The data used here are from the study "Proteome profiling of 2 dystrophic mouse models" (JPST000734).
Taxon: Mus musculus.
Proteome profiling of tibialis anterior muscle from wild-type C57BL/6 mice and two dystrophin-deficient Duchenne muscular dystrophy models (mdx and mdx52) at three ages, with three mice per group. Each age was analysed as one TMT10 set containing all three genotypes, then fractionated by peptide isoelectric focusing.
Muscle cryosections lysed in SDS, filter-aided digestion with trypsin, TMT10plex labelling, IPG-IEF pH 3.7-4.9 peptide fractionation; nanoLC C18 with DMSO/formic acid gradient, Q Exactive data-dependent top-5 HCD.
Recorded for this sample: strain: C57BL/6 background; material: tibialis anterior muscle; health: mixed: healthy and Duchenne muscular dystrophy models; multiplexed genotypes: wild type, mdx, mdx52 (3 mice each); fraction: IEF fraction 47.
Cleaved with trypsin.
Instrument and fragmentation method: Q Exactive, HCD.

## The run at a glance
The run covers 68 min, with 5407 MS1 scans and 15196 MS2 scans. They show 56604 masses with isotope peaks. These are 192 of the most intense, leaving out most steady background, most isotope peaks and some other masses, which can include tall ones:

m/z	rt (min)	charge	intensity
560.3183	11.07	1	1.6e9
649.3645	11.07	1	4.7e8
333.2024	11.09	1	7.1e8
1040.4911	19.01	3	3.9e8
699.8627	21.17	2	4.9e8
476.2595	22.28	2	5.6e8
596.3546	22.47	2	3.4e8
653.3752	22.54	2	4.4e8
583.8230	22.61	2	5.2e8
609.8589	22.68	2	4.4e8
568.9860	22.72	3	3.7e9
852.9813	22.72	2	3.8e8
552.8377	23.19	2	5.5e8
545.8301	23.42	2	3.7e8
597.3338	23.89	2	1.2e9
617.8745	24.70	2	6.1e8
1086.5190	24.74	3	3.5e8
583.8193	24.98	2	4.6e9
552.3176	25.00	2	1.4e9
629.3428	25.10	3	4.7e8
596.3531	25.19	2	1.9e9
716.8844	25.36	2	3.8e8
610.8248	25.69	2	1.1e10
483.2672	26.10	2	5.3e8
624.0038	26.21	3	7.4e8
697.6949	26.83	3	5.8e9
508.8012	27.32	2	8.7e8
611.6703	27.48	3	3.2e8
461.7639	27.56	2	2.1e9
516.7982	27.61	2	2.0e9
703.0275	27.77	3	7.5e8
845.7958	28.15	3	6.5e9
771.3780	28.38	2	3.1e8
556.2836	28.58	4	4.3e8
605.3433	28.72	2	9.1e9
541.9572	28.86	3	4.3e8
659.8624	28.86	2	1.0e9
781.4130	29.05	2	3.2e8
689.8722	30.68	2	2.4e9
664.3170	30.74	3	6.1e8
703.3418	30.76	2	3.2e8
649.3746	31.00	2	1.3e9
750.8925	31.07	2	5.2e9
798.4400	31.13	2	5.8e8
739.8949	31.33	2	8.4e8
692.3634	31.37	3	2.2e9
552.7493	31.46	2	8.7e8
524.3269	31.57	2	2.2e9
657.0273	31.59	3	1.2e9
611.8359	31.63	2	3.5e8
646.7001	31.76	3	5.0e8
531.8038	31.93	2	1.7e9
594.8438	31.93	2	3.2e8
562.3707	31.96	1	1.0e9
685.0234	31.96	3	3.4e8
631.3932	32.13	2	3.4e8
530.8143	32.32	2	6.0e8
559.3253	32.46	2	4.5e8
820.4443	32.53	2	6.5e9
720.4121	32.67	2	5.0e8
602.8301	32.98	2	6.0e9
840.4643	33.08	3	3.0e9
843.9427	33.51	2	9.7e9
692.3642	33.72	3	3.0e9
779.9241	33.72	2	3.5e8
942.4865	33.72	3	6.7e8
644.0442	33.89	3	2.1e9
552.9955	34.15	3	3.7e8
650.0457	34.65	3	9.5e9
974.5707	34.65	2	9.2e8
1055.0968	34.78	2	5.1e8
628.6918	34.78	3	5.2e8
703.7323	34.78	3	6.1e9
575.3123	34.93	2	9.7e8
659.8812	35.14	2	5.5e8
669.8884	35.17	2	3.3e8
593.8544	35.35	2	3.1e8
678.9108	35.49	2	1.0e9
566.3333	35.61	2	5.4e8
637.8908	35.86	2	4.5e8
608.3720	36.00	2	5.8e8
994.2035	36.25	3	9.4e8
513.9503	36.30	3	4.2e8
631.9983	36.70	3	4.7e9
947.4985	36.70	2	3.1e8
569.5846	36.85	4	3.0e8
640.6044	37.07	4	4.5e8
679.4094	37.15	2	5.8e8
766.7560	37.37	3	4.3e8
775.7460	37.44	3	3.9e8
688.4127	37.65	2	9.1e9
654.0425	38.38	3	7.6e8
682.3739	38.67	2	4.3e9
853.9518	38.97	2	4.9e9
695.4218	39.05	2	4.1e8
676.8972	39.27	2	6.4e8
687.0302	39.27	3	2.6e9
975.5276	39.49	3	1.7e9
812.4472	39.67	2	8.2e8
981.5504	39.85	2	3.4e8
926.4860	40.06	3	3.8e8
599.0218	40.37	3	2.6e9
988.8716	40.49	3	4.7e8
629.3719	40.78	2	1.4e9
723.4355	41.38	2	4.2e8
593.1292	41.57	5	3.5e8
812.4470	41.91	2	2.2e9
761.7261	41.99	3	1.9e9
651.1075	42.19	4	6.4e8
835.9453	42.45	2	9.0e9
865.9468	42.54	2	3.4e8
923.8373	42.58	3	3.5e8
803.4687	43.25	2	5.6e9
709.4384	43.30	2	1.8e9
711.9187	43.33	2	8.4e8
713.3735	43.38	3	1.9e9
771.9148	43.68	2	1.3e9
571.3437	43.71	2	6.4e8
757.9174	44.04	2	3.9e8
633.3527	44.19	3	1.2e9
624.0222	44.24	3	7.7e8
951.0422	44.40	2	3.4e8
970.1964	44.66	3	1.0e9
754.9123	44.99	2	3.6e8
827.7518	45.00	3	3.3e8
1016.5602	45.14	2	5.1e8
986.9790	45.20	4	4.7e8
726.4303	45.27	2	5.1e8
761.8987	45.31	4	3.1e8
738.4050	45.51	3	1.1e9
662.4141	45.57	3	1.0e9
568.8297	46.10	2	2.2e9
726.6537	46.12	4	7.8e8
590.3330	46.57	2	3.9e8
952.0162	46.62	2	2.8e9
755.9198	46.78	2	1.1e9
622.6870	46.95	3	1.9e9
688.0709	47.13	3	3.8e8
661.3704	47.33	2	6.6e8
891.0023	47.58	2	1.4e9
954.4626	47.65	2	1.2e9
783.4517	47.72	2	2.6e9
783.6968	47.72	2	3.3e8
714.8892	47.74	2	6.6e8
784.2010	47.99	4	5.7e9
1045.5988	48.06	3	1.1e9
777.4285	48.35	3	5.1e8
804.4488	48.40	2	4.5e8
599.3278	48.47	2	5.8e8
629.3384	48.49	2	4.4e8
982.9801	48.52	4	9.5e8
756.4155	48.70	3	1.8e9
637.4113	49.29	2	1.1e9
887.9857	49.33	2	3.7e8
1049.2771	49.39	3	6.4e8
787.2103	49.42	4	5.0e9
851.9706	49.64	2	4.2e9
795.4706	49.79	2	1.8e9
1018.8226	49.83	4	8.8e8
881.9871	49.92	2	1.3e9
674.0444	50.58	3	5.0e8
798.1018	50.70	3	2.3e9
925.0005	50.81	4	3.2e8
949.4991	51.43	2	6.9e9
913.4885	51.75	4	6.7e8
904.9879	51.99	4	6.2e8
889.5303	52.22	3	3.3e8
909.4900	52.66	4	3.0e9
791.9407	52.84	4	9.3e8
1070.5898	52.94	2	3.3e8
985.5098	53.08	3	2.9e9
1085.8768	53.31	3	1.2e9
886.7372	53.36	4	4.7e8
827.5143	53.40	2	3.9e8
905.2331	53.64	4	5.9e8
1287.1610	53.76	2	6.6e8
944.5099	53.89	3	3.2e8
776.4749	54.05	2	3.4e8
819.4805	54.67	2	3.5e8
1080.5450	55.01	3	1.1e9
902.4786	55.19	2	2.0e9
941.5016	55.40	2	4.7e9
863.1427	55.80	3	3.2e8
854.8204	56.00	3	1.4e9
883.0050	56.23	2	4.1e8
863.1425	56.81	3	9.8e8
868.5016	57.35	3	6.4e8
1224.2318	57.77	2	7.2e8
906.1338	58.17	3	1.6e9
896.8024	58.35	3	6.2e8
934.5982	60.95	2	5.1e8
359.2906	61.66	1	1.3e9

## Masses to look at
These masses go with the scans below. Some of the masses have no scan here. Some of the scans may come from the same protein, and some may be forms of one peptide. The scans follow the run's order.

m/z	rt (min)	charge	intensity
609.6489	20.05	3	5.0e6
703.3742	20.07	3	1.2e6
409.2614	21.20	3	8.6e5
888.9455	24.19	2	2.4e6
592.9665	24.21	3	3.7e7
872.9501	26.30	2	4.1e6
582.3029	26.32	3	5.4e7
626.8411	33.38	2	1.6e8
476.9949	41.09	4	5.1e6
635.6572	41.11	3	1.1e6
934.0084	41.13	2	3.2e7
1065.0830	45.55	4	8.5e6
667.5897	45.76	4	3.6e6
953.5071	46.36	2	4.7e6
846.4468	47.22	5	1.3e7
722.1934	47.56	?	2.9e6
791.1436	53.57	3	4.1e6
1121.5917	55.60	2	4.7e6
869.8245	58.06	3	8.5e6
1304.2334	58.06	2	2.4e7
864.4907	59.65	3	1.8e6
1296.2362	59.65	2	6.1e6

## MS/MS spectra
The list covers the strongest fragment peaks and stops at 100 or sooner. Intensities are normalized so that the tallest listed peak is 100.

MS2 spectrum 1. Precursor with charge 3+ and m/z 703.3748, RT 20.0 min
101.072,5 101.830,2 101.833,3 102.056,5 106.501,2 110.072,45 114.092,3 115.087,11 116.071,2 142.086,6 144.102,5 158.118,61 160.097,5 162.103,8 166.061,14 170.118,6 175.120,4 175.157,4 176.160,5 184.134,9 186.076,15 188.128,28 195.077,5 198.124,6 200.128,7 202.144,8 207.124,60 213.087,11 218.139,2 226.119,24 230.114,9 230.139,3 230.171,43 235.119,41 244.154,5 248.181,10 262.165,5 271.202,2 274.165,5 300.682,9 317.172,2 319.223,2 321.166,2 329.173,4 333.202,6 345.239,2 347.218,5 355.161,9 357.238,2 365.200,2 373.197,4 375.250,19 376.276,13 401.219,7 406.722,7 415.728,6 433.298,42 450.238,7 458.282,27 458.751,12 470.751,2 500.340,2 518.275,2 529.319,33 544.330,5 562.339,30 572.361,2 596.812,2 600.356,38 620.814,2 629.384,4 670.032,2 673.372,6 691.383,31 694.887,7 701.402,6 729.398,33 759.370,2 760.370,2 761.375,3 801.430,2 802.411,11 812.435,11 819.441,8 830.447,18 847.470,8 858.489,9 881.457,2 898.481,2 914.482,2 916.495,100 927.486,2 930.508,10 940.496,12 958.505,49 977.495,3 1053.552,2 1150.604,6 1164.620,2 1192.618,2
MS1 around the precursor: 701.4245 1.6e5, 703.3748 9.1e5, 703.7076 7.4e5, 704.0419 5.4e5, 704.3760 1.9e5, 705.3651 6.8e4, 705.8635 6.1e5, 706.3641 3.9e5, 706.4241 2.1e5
Peptide: (tmt)-K(succ)AAETQPHPQEEGK(tmt), high, 90%
Protein: Cardiomyopathy-associated protein 5 (Cmya5, E9QLJ0)
Matched peaks: imm. Q = 101.072, imm. E = 102.056, imm. H = 110.072, int(QP-CO) = 198.124, int(PH-CO) = 207.124, int(QP) = 226.119, int(TQ) = 230.114, whole tag = 230.171, int(PH) = 235.119, b3²⁺ = 300.682, int(PQE) = 355.161, b4²⁺ = 365.200, y1 = 376.276, y5-H2O²⁺ = 401.219, b5-H2O²⁺ = 406.722, b5²⁺ = 415.728, y2 = 433.298, y6-NH3²⁺ = 450.238, b1 = 458.282, y6²⁺ = 458.751, b6-H2O²⁺ = 470.751, y7-H2O²⁺ = 518.275, b2 = 529.319, y3-H2O = 544.330, y3 = 562.339, a3 = 572.361, b8²⁺ = 596.812, b3 = 600.356, y4-H2O = 673.372, y4 = 691.383, a4 = 701.402, b4 = 729.398, y5-H2O = 801.430, y5-NH3 = 802.411, b5-H2O = 812.435, y5 = 819.441, b5 = 830.447, y6-H2O = 898.481, y6 = 916.495, a6 = 930.508, b6-H2O = 940.496, b6 = 958.505, y7 = 1053.552, y8 = 1150.604, a8 = 1164.620, b8 = 1192.618

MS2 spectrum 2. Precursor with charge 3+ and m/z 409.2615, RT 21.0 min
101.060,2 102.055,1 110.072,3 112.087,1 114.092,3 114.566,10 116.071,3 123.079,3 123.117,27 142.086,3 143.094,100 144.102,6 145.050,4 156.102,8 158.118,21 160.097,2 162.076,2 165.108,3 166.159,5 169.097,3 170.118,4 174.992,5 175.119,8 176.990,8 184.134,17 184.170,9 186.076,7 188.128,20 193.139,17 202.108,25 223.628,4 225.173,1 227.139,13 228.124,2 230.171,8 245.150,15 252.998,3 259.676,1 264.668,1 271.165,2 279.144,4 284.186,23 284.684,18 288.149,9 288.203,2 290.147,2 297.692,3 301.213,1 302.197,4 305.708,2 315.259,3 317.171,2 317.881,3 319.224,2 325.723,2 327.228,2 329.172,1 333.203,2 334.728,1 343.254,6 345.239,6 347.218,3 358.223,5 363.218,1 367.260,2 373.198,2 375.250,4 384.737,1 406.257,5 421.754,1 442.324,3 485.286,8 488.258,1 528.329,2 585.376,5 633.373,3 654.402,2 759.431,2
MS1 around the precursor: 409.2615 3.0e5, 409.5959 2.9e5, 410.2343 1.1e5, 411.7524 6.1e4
Peptide: unidentified

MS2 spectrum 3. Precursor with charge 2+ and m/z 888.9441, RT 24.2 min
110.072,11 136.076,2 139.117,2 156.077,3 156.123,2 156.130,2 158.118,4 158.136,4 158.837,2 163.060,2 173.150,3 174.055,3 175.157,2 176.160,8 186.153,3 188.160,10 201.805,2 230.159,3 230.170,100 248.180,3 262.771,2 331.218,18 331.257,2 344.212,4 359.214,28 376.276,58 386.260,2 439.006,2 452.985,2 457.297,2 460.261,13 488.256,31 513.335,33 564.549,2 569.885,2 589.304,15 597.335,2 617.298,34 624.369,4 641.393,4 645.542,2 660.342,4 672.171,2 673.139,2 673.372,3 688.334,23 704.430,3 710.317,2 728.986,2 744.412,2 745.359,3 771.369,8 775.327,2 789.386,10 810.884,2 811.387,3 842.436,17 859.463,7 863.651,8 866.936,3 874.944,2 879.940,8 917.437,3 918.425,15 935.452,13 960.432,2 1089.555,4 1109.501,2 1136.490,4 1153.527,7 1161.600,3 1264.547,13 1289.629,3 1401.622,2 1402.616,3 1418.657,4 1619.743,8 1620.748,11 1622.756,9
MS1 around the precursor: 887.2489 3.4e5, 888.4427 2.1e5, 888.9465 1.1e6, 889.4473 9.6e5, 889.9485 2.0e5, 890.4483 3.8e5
Peptide: (tmt)-EEEATEW(diox)QHK(tmt), high, 90%
Protein: Radixin (Rdx, P26043)
Matched peaks: imm. H = 110.072, whole tag = 230.170, a1 = 331.218, b1 = 359.214, y1 = 376.276, a2 = 460.261, b2 = 488.256, y2 = 513.335, a3 = 589.304, b3 = 617.298, y3-NH3 = 624.369, y3 = 641.393, a4 = 660.342, b4 = 688.334, b5-H2O = 771.369, b5 = 789.386, y4-NH3 = 842.436, y4 = 859.463, p-H2O²⁺ = 879.940, b6 = 918.425, y6 = 1089.555, b7 = 1136.490, b8 = 1264.547, y8 = 1289.629, b9 = 1401.622, b9+i = 1402.616

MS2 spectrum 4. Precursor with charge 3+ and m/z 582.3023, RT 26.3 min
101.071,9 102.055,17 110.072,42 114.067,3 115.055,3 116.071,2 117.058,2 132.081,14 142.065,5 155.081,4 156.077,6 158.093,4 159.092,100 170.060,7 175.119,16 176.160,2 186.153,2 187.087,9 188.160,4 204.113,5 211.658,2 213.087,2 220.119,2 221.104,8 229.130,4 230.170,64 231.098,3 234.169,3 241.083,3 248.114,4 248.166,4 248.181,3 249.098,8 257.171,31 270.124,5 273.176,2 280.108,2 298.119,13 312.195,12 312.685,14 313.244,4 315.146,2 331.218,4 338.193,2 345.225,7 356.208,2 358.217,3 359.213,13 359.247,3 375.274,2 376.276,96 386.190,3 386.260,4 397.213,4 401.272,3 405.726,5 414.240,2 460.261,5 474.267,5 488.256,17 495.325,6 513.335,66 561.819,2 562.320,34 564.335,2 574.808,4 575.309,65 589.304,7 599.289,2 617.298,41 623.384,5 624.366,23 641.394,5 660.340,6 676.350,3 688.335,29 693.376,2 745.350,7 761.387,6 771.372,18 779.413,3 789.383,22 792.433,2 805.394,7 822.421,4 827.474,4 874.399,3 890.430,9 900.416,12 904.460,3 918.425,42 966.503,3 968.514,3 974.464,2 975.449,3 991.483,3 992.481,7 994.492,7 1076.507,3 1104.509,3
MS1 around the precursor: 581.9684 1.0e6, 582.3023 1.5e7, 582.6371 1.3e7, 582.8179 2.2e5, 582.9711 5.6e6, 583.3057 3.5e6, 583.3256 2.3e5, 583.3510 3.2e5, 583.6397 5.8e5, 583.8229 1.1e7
Against scan 3, this peptide measures about 31.99 Da lighter. The peaks in common include scan 3's b2, b3, b4, b5, b6, y1, y2 and y3. Moved by the same mass: scan 3's b7 to 1104.509, y4 to 827.474.
Peptide: (tmt)-EEEATEWQHK(tmt), very high, 99%
Protein: Radixin (Rdx, P26043)
Matched peaks: imm. Q = 101.071, imm. E = 102.055, imm. H = 110.072, imm. W = 159.092, int(TE-H2O) = 213.087, whole tag = 230.170, int(TE) = 231.098, y2²⁺ = 257.171, y3-NH3²⁺ = 312.685, int(WQ) = 315.146, a1 = 331.218, b1 = 359.213, y1-NH3 = 359.247, y1 = 376.276, y4-NH3²⁺ = 405.726, y4²⁺ = 414.240, a2 = 460.261, b2 = 488.256, y2-H2O = 495.325, y2 = 513.335, a3 = 589.304, b3-H2O = 599.289, b3 = 617.298, y3-H2O = 623.384, y3-NH3 = 624.366, y3 = 641.394, a4 = 660.340, b4 = 688.335, a5 = 761.387, b5-H2O = 771.372, b5 = 789.383, y4 = 827.474, a6 = 890.430, b6-H2O = 900.416, b6 = 918.425, a7 = 1076.507, b7 = 1104.509

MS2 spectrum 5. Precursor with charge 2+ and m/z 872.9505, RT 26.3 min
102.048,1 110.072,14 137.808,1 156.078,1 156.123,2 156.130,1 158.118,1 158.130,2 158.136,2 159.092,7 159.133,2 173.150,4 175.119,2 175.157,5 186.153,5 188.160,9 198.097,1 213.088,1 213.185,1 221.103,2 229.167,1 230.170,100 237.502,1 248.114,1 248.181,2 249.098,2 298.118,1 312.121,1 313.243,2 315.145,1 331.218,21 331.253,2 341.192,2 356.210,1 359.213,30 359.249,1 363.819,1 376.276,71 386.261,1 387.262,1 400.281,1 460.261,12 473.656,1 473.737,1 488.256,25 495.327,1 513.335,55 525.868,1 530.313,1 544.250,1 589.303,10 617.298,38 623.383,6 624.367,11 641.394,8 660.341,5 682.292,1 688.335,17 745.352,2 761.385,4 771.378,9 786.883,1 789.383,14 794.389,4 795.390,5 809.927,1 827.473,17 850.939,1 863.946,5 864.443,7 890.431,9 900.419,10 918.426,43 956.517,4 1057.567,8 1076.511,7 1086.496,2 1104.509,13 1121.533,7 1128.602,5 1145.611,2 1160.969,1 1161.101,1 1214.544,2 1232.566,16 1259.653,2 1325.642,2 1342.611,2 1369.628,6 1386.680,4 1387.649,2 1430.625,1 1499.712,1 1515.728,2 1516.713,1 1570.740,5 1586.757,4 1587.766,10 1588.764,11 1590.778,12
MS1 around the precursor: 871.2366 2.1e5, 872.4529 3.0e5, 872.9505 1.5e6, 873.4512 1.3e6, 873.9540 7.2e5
Same neutral mass as scan 4, at another charge and at about the same time. The peaks in common include scan 4's b4, b5, b6, b7, y1, y2, y3 and y4.
Peptide: (tmt)-EEEATEWQHK(tmt), very high, 99%
Protein: Radixin (Rdx, P26043)
Matched peaks: imm. H = 110.072, imm. W = 159.092, whole tag = 230.170, int(WQ) = 315.145, a1 = 331.218, b1 = 359.213, y1-NH3 = 359.249, y1 = 376.276, a2 = 460.261, b2 = 488.256, y2-H2O = 495.327, y2 = 513.335, a3 = 589.303, b3 = 617.298, y3-H2O = 623.383, y3-NH3 = 624.367, y3 = 641.394, a4 = 660.341, b4 = 688.335, a5 = 761.385, b5-H2O = 771.378, b5 = 789.383, y4 = 827.473, p-H2O²⁺ = 863.946, p-NH3²⁺ = 864.443, a6 = 890.431, b6-H2O = 900.419, b6 = 918.426, y5 = 956.517, y6 = 1057.567, a7 = 1076.511, b7-H2O = 1086.496, b7 = 1104.509, y7 = 1128.602, b8-H2O = 1214.544, b8 = 1232.566, b9 = 1369.628, y9 = 1386.680

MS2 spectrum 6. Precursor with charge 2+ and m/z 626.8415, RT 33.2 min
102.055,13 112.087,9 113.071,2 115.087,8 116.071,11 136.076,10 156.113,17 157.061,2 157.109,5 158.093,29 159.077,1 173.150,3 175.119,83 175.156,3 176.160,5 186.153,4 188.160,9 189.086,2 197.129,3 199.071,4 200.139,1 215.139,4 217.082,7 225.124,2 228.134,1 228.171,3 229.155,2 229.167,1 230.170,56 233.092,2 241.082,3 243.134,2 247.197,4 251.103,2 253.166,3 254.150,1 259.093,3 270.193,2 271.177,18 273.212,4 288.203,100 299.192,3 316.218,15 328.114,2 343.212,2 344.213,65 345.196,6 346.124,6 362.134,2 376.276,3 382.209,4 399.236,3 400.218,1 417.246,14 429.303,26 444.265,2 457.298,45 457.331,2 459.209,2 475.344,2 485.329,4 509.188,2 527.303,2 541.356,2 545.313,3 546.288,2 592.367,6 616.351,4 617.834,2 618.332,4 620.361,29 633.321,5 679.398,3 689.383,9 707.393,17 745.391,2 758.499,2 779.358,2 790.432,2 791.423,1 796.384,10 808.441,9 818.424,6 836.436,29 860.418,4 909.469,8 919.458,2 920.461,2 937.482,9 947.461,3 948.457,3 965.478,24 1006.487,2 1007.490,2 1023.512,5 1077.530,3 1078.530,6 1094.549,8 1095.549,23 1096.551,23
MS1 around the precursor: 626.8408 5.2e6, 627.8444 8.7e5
Peptide: (tmt)-NIYSEELR, very high, 99%
Protein: Prelamin-A/C (Lmna, P48678)
Matched peaks: imm. E = 102.055, imm. R-NH3 = 112.087, imm. Y = 136.076, y1-H2O = 157.109, y1-NH3 = 158.093, y1 = 175.119, int(SE-CO) = 189.086, int(SE-H2O) = 199.071, int(EL-CO) = 215.139, int(SE) = 217.082, int(EL-H2O) = 225.124, whole tag = 230.170, int(YS-H2O) = 233.092, int(EE-H2O) = 241.082, int(EL) = 243.134, int(YS) = 251.103, int(EE) = 259.093, y2-H2O = 270.193, y2-NH3 = 271.177, y2 = 288.203, a1 = 316.218, int(SEE-H2O) = 328.114, b1 = 344.213, int(SEE) = 346.124, y3-H2O = 399.236, y3-NH3 = 400.218, y3 = 417.246, a2 = 429.303, b2 = 457.298, int(SEEL) = 459.209, int(YSEE) = 509.188, y4 = 546.288, a3 = 592.367, p-H2O²⁺ = 617.834, p-NH3²⁺ = 618.332, b3 = 620.361, y5 = 633.321, a4 = 679.398, b4-H2O = 689.383, b4 = 707.393, y6-NH3 = 779.358, y6 = 796.384, a5 = 808.441, b5-H2O = 818.424, b5 = 836.436, y7 = 909.469, a6 = 937.482, b6-H2O = 947.461, b6-NH3 = 948.457, b6 = 965.478

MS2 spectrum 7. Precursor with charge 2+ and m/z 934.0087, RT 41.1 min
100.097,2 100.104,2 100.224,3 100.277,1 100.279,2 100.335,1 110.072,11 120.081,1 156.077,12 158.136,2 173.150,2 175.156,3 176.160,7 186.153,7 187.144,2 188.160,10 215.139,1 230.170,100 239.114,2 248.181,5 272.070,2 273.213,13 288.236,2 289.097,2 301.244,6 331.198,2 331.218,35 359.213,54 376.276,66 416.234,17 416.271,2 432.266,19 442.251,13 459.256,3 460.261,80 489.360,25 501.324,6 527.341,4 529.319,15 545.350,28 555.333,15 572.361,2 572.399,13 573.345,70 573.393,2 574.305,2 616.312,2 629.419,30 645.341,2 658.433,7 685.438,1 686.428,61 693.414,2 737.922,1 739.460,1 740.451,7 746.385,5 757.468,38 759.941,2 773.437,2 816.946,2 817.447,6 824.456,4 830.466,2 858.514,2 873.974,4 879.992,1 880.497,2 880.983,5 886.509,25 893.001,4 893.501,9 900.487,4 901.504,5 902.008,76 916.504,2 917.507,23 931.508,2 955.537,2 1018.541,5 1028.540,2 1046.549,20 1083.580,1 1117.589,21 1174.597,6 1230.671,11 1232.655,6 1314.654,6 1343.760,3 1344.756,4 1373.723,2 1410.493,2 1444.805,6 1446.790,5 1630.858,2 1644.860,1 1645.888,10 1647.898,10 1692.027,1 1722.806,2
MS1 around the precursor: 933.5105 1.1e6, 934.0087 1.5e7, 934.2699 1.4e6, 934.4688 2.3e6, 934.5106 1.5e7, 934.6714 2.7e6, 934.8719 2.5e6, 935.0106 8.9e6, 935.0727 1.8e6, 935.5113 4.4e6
Peptide: (tmt)-ETILAEC(cam)QGM(ox)IK(tmt), very high, 99%
Protein: Cullin-5 (Cul5, Q9D5V5)
Matched peaks: int(TI-CO) = 187.144, int(TI) = 215.139, whole tag = 230.170, int(C(cam)Q) = 289.097, a1 = 331.218, b1 = 359.213, y1 = 376.276, a2 = 432.266, b2-H2O = 442.251, b2 = 460.261, y2 = 489.360, a3 = 545.350, b3-H2O = 555.333, y3-CH4SO = 572.399, b3 = 573.345, y4-CH4SO = 629.419, a4 = 658.433, b4 = 686.428, y4 = 693.414, b5-H2O = 739.460, y11-NH3²⁺ = 746.385, b5 = 757.468, a6 = 858.514, b6 = 886.509, p-CH4SO²⁺ = 902.008, y6-CH4SO = 917.507, a7 = 1018.541, b7 = 1046.549, y8-CH4SO = 1117.589, b8 = 1174.597, y9-CH4SO = 1230.671, b10-CH4SO = 1314.654, y10-CH4SO = 1343.760, y10-CH4SO+i = 1344.756, y11-CH4SO = 1444.805

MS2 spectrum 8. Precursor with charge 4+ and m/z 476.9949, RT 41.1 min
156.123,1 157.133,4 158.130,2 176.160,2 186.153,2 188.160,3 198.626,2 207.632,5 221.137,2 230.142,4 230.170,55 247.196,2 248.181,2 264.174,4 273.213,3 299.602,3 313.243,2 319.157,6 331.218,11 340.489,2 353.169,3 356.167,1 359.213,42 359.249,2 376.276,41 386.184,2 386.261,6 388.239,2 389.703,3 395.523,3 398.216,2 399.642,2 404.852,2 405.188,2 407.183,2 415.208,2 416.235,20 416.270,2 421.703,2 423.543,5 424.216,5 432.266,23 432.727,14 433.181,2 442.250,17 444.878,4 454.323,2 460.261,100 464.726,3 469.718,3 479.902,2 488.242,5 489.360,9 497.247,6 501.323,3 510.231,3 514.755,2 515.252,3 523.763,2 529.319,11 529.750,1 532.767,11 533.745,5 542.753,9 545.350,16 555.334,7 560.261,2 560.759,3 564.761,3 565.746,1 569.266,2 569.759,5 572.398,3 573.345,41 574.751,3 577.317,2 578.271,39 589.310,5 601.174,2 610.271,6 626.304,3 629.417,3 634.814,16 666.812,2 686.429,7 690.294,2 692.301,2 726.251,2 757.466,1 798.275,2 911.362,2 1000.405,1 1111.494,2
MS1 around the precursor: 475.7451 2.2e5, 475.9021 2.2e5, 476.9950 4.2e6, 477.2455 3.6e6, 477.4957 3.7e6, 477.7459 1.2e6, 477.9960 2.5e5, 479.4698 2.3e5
Compared with scan 7, the neutral mass is about 37.95 Da heavier. Recurring here: that scan's b1, b2, b3, b4, b5, y1 and y2.
Peptide: (tmt)-ETILAEC(cam)QGM(ox)IK(tmt) with a calcium ion in place of two protons (+37.947 Da) (unlocalised), high, 90%
Protein: Cullin-5 (Cul5, Q9D5V5)
Matched peaks: whole tag = 230.170, a1 = 331.218, b1 = 359.213, y1-NH3 = 359.249, y1 = 376.276, a2 = 432.266, b2-H2O = 442.250, b2 = 460.261, y2 = 489.360, y7-CH4SO²⁺ = 542.753, a3 = 545.350, b3-H2O = 555.334, y7-H2O²⁺ = 565.746, y3-CH4SO = 572.398, b3 = 573.345, y7²⁺ = 574.751, y8-CH4SO²⁺ = 578.271, y8²⁺ = 610.271, y4-CH4SO = 629.417, y9-CH4SO²⁺ = 634.814, y9²⁺ = 666.812, b4 = 686.429, b5 = 757.466

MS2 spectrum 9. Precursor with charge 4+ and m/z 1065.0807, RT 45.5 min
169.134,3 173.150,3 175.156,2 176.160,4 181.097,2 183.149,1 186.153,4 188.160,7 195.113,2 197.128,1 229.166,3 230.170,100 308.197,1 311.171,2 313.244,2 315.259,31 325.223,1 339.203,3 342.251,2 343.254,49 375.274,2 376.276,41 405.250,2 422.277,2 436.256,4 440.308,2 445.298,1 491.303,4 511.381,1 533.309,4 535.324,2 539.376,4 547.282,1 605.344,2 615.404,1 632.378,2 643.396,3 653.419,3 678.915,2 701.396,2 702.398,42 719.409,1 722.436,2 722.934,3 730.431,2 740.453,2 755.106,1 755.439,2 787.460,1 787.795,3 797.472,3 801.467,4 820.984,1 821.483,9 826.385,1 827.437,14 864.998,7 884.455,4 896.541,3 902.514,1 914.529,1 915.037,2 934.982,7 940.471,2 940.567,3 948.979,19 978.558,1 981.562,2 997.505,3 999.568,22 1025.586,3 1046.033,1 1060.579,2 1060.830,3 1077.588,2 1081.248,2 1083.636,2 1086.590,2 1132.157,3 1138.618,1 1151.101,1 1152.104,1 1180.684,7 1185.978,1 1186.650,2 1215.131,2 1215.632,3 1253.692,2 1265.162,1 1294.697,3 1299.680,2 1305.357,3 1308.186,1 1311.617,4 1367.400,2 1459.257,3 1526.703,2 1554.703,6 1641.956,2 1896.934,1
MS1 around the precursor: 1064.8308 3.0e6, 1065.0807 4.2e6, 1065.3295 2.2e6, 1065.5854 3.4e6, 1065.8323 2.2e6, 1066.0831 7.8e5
Peptide: (tmt)-LPVNSGVEVEREDNEPPPLQVSPTSK(tmt)PTVPNDK(tmt) isolated at M+1, very high, 99%
Protein: Cardiomyopathy-associated protein 5 (Cmya5, E9QLJ0)
Matched peaks: int(PV-CO) = 169.134, int(PP) = 195.113, int(PV) = 197.128, whole tag = 230.170, int(PPL) = 308.197, int(PVN) = 311.171, a1 = 315.259, int(PLQ) = 339.203, b1 = 343.254, y1 = 376.276, int(PPPL) = 405.250, int(PPLQ) = 436.256, b2 = 440.308, int(SK(tmt)) = 445.298, y2 = 491.303, a3 = 511.381, int(PPPLQ) = 533.309, int(PPLQV) = 535.324, b3 = 539.376, y3 = 605.344, int(PPPLQV) = 632.378, int(PTSK(tmt)) = 643.396, b4 = 653.419, y8²⁺ = 678.915, y4 = 702.398, y9²⁺ = 722.436, y9²⁺+i = 722.934, b5 = 740.453, y17³⁺ = 755.106, y17³⁺+i = 755.439, y18³⁺ = 787.460, y18³⁺+i = 787.795, b6 = 797.472, y5 = 801.467, y11²⁺ = 821.483, b13²⁺ = 827.437, y12²⁺ = 864.998, b14²⁺ = 884.455, b7 = 896.541, y6 = 902.514, y13²⁺ = 914.529, y13²⁺+i = 915.037, b15-NH3²⁺ = 940.471, b15²⁺ = 948.979, y14²⁺ = 978.558, y7-H2O = 981.562, b16²⁺ = 997.505, y7 = 999.568, b8 = 1025.586, b17²⁺ = 1046.033, p-NH3⁴⁺ = 1060.579, p-NH3⁴⁺+i = 1060.830, y16²⁺ = 1083.636, b26³⁺ = 1086.590, y17²⁺ = 1132.157, b19²⁺ = 1151.101, y18²⁺ = 1180.684, b20²⁺ = 1215.131, b20²⁺+i = 1215.632, b10 = 1253.692, y32³⁺ = 1305.357, b22²⁺ = 1308.186, y11 = 1641.956

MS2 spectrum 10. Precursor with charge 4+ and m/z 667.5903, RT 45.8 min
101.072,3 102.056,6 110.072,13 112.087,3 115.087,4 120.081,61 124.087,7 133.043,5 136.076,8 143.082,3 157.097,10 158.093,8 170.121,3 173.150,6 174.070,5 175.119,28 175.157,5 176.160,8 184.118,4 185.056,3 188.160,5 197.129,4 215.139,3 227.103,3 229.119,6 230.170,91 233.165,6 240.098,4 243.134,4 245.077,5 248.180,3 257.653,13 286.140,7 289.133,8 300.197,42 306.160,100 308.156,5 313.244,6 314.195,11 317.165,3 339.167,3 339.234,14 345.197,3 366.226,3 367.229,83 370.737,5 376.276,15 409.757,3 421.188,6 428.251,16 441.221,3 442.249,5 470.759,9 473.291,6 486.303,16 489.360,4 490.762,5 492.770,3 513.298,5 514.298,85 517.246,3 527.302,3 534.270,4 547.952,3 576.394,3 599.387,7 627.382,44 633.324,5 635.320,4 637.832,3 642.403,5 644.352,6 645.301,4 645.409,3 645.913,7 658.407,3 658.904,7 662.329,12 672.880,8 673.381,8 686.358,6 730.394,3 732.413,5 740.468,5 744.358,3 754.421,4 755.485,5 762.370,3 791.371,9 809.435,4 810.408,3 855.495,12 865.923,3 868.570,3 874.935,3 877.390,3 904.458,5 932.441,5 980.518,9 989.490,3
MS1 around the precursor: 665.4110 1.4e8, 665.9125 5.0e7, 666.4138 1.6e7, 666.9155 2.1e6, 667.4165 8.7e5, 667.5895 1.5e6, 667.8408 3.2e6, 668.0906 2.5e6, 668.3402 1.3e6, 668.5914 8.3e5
Peptide: (tmt)-HFILDEC(cam)DK(tmt)M(ox)LEQLDMR, very high, 99%
Protein: Spliceosome RNA helicase Ddx39b (Ddx39b, Q9Z1N5)
Matched peaks: imm. Q = 101.072, imm. E = 102.056, imm. H = 110.072, imm. R-NH3 = 112.087, imm. F = 120.081, imm. C(cam) = 133.043, y1-NH3 = 158.093, y1 = 175.119, b1²⁺ = 184.118, int(LE-CO) = 215.139, int(LD) = 229.119, whole tag = 230.170, int(LE) = 243.134, int(DE) = 245.077, b2²⁺ = 257.653, y2-NH3 = 289.133, y2 = 306.160, b3²⁺ = 314.195, a1 = 339.234, b1 = 367.229, b4²⁺ = 370.737, y3 = 421.188, b5²⁺ = 428.251, int(DK(tmt)) = 473.291, a2 = 486.303, b6²⁺ = 492.770, b2 = 514.298, y4-NH3 = 517.246, y4 = 534.270, a3 = 599.387, b3 = 627.382, int(C(cam)DK(tmt)) = 633.324, y5-NH3 = 645.301, y5 = 662.329, b4 = 740.468, int(EC(cam)DK(tmt)) = 762.370, y6 = 791.371, b5 = 855.495, y7 = 904.458

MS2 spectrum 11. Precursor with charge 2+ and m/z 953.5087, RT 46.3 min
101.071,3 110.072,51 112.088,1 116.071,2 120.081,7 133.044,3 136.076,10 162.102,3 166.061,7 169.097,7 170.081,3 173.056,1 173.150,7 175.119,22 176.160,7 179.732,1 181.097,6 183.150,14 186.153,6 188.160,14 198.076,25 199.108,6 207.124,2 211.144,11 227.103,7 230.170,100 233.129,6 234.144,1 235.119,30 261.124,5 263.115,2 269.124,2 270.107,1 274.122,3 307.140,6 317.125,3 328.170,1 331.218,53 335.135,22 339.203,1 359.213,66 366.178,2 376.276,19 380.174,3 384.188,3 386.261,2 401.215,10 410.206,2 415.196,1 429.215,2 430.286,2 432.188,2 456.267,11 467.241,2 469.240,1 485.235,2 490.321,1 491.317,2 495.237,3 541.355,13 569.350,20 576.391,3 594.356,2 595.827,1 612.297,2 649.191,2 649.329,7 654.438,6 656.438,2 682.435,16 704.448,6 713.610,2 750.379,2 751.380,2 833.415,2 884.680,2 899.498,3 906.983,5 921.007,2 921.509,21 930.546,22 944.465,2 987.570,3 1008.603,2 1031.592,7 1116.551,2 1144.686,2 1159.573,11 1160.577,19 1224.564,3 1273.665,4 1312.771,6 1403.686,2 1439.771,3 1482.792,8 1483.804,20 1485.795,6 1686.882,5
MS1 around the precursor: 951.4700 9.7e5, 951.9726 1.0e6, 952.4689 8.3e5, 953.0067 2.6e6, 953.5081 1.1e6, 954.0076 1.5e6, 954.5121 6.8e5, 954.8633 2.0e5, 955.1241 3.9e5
Peptide: (tmt)-EPILPTQM(ox)TFTPER isolated at M+1, very high, 98%
Protein: Cardiomyopathy-associated protein 5 (Cmya5, E9QLJ0)
Matched peaks: imm. Q = 101.071, imm. R-NH3 = 112.088, imm. F = 120.081, y1 = 175.119, whole tag = 230.170, a1 = 331.218, b1 = 359.213, y3-NH3 = 384.188, y3 = 401.215, b2 = 456.267, y4-NH3 = 485.235, a3 = 541.355, b3 = 569.350, y10²⁺ = 612.297, y5 = 649.329, a4 = 654.438, b4 = 682.435, y6 = 750.379, y6+i = 751.380, y7-CH4SO = 833.415, p-CH4SO²⁺ = 921.007, p-CH4SO²⁺+i = 921.509, b7 = 1008.603, y10-CH4SO = 1159.573, y10-CH4SO+i = 1160.577, y13-CH4SO = 1482.792, y13-CH4SO+i = 1483.804

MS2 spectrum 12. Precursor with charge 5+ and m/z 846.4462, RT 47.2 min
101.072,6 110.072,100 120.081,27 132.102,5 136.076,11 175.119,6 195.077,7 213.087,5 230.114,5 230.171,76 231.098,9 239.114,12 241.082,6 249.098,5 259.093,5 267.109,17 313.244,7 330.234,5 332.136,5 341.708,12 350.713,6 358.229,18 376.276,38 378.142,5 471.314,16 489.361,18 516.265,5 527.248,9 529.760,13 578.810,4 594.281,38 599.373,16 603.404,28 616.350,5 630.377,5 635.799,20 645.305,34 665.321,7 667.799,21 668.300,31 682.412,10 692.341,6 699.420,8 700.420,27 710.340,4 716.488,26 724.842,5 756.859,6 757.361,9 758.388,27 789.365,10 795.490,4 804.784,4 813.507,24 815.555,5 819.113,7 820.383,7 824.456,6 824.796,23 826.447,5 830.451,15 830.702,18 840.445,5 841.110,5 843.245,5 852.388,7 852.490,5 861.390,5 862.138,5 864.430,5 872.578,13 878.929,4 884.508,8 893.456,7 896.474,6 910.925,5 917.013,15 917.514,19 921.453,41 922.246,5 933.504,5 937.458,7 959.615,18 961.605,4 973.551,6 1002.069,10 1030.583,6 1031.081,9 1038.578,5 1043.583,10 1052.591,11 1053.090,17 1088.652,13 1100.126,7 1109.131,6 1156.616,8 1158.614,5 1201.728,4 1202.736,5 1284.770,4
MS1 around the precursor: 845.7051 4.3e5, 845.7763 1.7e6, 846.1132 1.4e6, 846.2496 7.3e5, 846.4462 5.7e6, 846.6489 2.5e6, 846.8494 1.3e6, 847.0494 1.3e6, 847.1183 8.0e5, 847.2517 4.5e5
Peptide: (tmt)-QLQTLFQEEK(tmt)ELGTLHTEETQEGSQK(tmt)HEEL isolated at M+1, high, 90%; (tmt)-QLQTLFQEEK(tmt)ELGTLHTEETQ(deam)EGSQK(tmt)HEEL, very low, 5%
The extra dalton could be deamidation or an isotope peak.
Protein: UDP-glucose:glycoprotein glucosyltransferase 1 (Uggt1, Q6P5E4)
Matched peaks (best match): imm. Q = 101.072, imm. H = 110.072, imm. F = 120.081, y1 = 132.102, whole tag = 230.171, a1 = 330.234, b1 = 358.229, b2 = 471.314, y4 = 527.248, y8²⁺ = 578.810, b3 = 599.373, int(EEK(tmt)) = 616.350, int(GSQK(tmt)) = 630.377, b4-H2O = 682.412, b4 = 700.420, b5-H2O = 795.490, b5 = 813.507, b10²⁺ = 852.490, b18³⁺ = 862.138, y5 = 884.508, b11²⁺ = 917.013, b11²⁺+i = 917.514, y14²⁺ = 937.458, b12²⁺ = 973.551, b13²⁺ = 1002.069, b14-H2O²⁺ = 1043.583, b14²⁺ = 1052.591, b14²⁺+i = 1053.090, b15-H2O²⁺ = 1100.126, b15²⁺ = 1109.131, y8 = 1156.616

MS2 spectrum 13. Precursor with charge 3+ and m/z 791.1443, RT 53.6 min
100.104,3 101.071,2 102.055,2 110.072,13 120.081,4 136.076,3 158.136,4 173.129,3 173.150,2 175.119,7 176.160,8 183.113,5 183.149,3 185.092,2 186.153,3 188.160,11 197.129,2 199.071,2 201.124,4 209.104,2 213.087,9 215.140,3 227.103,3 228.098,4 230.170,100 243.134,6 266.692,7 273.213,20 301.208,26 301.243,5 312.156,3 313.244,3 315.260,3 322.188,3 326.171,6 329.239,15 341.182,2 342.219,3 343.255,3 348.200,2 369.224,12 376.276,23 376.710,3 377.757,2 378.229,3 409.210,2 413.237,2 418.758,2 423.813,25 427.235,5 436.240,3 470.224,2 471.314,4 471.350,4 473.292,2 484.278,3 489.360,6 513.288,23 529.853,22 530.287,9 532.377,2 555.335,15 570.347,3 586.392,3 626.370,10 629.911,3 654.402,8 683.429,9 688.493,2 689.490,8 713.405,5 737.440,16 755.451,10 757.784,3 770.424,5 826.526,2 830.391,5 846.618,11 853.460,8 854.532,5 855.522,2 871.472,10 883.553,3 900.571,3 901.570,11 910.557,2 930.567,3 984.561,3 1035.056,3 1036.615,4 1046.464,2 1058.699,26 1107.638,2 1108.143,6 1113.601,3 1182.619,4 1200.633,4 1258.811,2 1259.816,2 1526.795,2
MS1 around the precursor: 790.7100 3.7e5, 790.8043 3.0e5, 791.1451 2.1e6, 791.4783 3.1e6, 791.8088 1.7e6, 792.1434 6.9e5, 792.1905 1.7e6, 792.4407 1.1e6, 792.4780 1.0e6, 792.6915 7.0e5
Peptide: (tmt)-APDLSGTLESIPDK(tmt)LK(tmt), very high, 99%
Protein: Apolipoprotein C-I (Apoc1, P34928)
Matched peaks: imm. E = 102.055, whole tag = 230.170, a1 = 273.213, b1 = 301.208, int(PDL) = 326.171, y1 = 376.276, y3²⁺ = 423.813, int(PDLSG) = 470.224, y2-H2O = 471.350, y2 = 489.360, b3 = 513.288, y5²⁺ = 529.853, int(PDK(tmt)) = 570.347, y6²⁺ = 586.392, b4 = 626.370, y7²⁺ = 629.911, int(IPDK(tmt)) = 683.429, b5 = 713.405, b6 = 770.424, y3 = 846.618, b7-H2O = 853.460, b7 = 871.472, b8 = 984.561, y5 = 1058.699, b9 = 1113.601, b10-H2O = 1182.619, b10 = 1200.633, y7 = 1258.811, y7+i = 1259.816

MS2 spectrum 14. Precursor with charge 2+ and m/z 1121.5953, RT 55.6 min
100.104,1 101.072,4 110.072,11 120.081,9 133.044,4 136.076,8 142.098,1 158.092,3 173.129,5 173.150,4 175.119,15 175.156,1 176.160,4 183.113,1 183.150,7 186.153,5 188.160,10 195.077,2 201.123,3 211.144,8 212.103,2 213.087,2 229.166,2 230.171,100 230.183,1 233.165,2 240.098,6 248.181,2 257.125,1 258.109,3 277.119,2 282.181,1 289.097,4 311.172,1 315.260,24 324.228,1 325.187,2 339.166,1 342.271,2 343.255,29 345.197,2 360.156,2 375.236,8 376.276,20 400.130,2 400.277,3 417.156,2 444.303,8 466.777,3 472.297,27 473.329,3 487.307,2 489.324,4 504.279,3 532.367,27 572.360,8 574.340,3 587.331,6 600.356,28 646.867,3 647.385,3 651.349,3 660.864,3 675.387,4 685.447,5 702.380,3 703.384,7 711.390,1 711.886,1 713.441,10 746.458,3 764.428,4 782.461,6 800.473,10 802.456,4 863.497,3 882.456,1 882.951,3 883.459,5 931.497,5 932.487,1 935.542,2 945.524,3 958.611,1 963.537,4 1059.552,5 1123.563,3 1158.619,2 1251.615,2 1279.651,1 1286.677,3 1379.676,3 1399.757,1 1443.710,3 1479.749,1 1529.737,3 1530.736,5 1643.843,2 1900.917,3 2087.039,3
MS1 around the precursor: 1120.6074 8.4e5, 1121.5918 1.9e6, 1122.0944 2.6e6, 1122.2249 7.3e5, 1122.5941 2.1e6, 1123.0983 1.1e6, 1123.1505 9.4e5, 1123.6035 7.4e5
Peptide: (tmt)-IEQLSYC(cam)QQVLFETVR, very high, 99%
Protein: Cytochrome P450 20A1 (Cyp20a1, Q8BKE6)
Matched peaks: imm. Q = 101.072, imm. F = 120.081, imm. C(cam) = 133.044, imm. Y = 136.076, y1-NH3 = 158.092, y1 = 175.119, whole tag = 230.171, a1 = 315.260, b1 = 343.255, y3 = 375.236, int(C(cam)QQ) = 417.156, a2 = 444.303, b2 = 472.297, y4 = 504.279, a3 = 572.360, b3 = 600.356, y5 = 651.349, a4 = 685.447, b4 = 713.441, y6 = 764.428, b5-H2O = 782.461, b5 = 800.473, y7 = 863.497, a6 = 935.542, b6-H2O = 945.524, b6 = 963.537, b7 = 1123.563, b8 = 1251.615, y10 = 1279.651, b9 = 1379.676, y12 = 1529.737, y12+i = 1530.736

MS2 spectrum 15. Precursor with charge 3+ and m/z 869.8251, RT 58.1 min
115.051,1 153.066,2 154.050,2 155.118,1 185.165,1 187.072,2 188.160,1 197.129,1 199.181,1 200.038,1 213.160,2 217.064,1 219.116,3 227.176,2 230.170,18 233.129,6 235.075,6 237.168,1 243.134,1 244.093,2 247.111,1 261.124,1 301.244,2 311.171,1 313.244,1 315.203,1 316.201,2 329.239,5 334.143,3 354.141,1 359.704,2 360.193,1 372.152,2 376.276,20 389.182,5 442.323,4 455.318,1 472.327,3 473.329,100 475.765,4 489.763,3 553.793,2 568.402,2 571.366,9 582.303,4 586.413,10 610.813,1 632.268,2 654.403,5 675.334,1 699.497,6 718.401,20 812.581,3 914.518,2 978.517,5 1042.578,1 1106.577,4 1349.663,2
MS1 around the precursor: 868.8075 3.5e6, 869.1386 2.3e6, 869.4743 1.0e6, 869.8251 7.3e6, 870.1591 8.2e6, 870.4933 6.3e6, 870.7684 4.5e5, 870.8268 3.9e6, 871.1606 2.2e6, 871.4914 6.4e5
Peptide: (tmt)-VLEM(ox)PYQGGELSM(ox)VILLPK(tmt), very high, 99%
Protein: Leukocyte elastase inhibitor A (Serpinb1a, Q9D154)
Matched peaks: int(GG) = 115.051, int(VI-CO) = 185.165, int(GE) = 187.072, int(IL-CO) = 199.181, int(VI) = 213.160, int(SM(ox)-H2O) = 217.064, int(M(ox)V-CO) = 219.116, int(IL) = 227.176, whole tag = 230.170, int(PY-CO) = 233.129, int(SM(ox)) = 235.075, y2²⁺ = 237.168, int(LE) = 243.134, int(GGE) = 244.093, int(M(ox)V) = 247.111, int(PY) = 261.124, a1 = 301.244, b1 = 329.239, int(SM(ox)V) = 334.143, int(M(ox)VI) = 360.193, int(QGGE) = 372.152, y1 = 376.276, int(PYQ) = 389.182, b2 = 442.323, y2-H2O = 455.318, y2 = 473.329, y3-H2O = 568.402, b3 = 571.366, y3 = 586.413, int(PYQGGE) = 632.268, b4-CH4SO = 654.403, y4 = 699.497, b4 = 718.401, y5 = 812.581, b6-CH4SO = 914.518, b6 = 978.517, b7-CH4SO = 1042.578, b7 = 1106.577, b10 = 1349.663

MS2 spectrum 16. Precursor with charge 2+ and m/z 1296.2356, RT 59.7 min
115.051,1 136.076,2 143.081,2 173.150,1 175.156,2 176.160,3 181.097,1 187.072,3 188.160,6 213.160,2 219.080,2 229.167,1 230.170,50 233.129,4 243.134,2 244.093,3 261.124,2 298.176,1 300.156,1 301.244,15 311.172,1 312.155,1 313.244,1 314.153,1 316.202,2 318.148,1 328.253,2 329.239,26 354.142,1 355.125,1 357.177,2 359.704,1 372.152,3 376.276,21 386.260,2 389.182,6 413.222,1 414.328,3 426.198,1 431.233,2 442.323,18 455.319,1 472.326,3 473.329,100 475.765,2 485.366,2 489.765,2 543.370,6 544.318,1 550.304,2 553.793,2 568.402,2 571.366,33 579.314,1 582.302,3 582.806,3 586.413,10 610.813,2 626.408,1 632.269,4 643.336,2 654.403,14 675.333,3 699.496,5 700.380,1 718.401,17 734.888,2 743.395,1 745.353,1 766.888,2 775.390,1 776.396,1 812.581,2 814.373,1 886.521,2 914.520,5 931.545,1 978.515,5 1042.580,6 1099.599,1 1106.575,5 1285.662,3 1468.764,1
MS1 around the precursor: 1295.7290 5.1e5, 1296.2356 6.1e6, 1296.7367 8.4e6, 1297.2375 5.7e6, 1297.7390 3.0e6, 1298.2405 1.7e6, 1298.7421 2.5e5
Against scan 15, the neutral mass is about 16.00 Da lighter. Shared peaks include scan 15's b4, b6, b7, y1, y2, y3, y4 and y5.
Peptide: (tmt)-VLEM(ox)PYQGGELSMVILLPK(tmt), very high, 99%
Protein: Leukocyte elastase inhibitor A (Serpinb1a, Q9D154)
Matched peaks: int(GG) = 115.051, imm. Y = 136.076, int(GE) = 187.072, int(VI) = 213.160, int(SM) = 219.080, whole tag = 230.170, int(PY-CO) = 233.129, int(LE) = 243.134, int(GGE) = 244.093, int(PY) = 261.124, int(GEL) = 300.156, a1 = 301.244, int(SMV) = 318.148, b1 = 329.239, int(GGEL) = 357.177, int(QGGE) = 372.152, y1 = 376.276, int(PYQ) = 389.182, a2 = 414.328, int(LSMV) = 431.233, b2 = 442.323, y2-H2O = 455.319, y2 = 473.329, a3 = 543.370, y3-H2O = 568.402, b3 = 571.366, y3 = 586.413, int(PYQGGE) = 632.269, b4-CH4SO = 654.403, y4 = 699.496, b4 = 718.401, y5 = 812.581, b6-CH4SO = 914.520, b6 = 978.515, b7-CH4SO = 1042.580, b8-CH4SO = 1099.599, b7 = 1106.575, b10-CH4SO = 1285.662

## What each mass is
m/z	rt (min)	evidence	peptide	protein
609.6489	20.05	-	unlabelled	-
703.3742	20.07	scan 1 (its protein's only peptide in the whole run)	(tmt)-K(succ)AAETQPHPQEEGK(tmt)	Cmya5 (rests on one peptide)
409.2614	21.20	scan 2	unlabelled	-
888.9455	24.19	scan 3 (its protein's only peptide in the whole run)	(tmt)-EEEATEW(diox)QHK(tmt)	Rdx (rests on one peptide)
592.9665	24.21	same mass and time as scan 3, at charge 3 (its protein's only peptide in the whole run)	(tmt)-EEEATEW(diox)QHK(tmt)	Rdx (rests on one peptide)
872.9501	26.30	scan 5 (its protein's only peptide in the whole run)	(tmt)-EEEATEWQHK(tmt)	Rdx (rests on one peptide)
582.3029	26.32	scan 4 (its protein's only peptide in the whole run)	(tmt)-EEEATEWQHK(tmt)	Rdx (rests on one peptide)
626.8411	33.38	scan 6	(tmt)-NIYSEELR	Lmna
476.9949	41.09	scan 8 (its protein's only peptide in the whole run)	(tmt)-ETILAEC(cam)QGM(ox)IK(tmt) and a calcium ion in place of two protons (+37.947 Da), position not fixed by the fragments	Cul5 (rests on one peptide)
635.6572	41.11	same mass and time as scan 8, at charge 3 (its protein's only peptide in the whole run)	(tmt)-ETILAEC(cam)QGM(ox)IK(tmt) with a calcium ion in place of two protons (+37.947 Da) (unlocalised)	Cul5 (rests on one peptide)
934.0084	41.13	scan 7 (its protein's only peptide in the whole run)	(tmt)-ETILAEC(cam)QGM(ox)IK(tmt)	Cul5 (rests on one peptide)
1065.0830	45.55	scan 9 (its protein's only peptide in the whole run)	(tmt)-LPVNSGVEVEREDNEPPPLQVSPTSK(tmt)PTVPNDK(tmt) isolated at M+1	Cmya5 (rests on one peptide)
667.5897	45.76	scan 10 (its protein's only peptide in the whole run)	(tmt)-HFILDEC(cam)DK(tmt)M(ox)LEQLDMR	Ddx39b (rests on one peptide)
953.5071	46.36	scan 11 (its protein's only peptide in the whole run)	(tmt)-EPILPTQM(ox)TFTPER isolated at M+1	Cmya5 (rests on one peptide)
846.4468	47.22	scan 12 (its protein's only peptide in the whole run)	(tmt)-QLQTLFQEEK(tmt)ELGTLHTEETQEGSQK(tmt)HEEL isolated at M+1	Uggt1 (rests on one peptide)
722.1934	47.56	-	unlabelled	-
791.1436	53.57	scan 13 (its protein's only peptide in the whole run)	(tmt)-APDLSGTLESIPDK(tmt)LK(tmt)	Apoc1 (rests on one peptide)
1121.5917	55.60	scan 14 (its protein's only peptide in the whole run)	(tmt)-IEQLSYC(cam)QQVLFETVR	Cyp20a1 (rests on one peptide)
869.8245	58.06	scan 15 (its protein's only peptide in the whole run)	(tmt)-VLEM(ox)PYQGGELSM(ox)VILLPK(tmt)	Serpinb1a (rests on one peptide)
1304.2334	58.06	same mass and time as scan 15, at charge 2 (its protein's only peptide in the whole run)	(tmt)-VLEM(ox)PYQGGELSM(ox)VILLPK(tmt)	Serpinb1a (rests on one peptide)
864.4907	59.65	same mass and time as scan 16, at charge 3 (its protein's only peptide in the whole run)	(tmt)-VLEM(ox)PYQGGELSMVILLPK(tmt)	Serpinb1a (rests on one peptide)
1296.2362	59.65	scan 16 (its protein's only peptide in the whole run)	(tmt)-VLEM(ox)PYQGGELSMVILLPK(tmt)	Serpinb1a (rests on one peptide)

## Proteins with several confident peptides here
- Scans 1, 9 and 11: 3 peptides of Cardiomyopathy-associated protein 5 (Cmya5, E9QLJ0). These scans cover residues 716-729, 1527-1559 and 2322-2335 of its 3676 residues.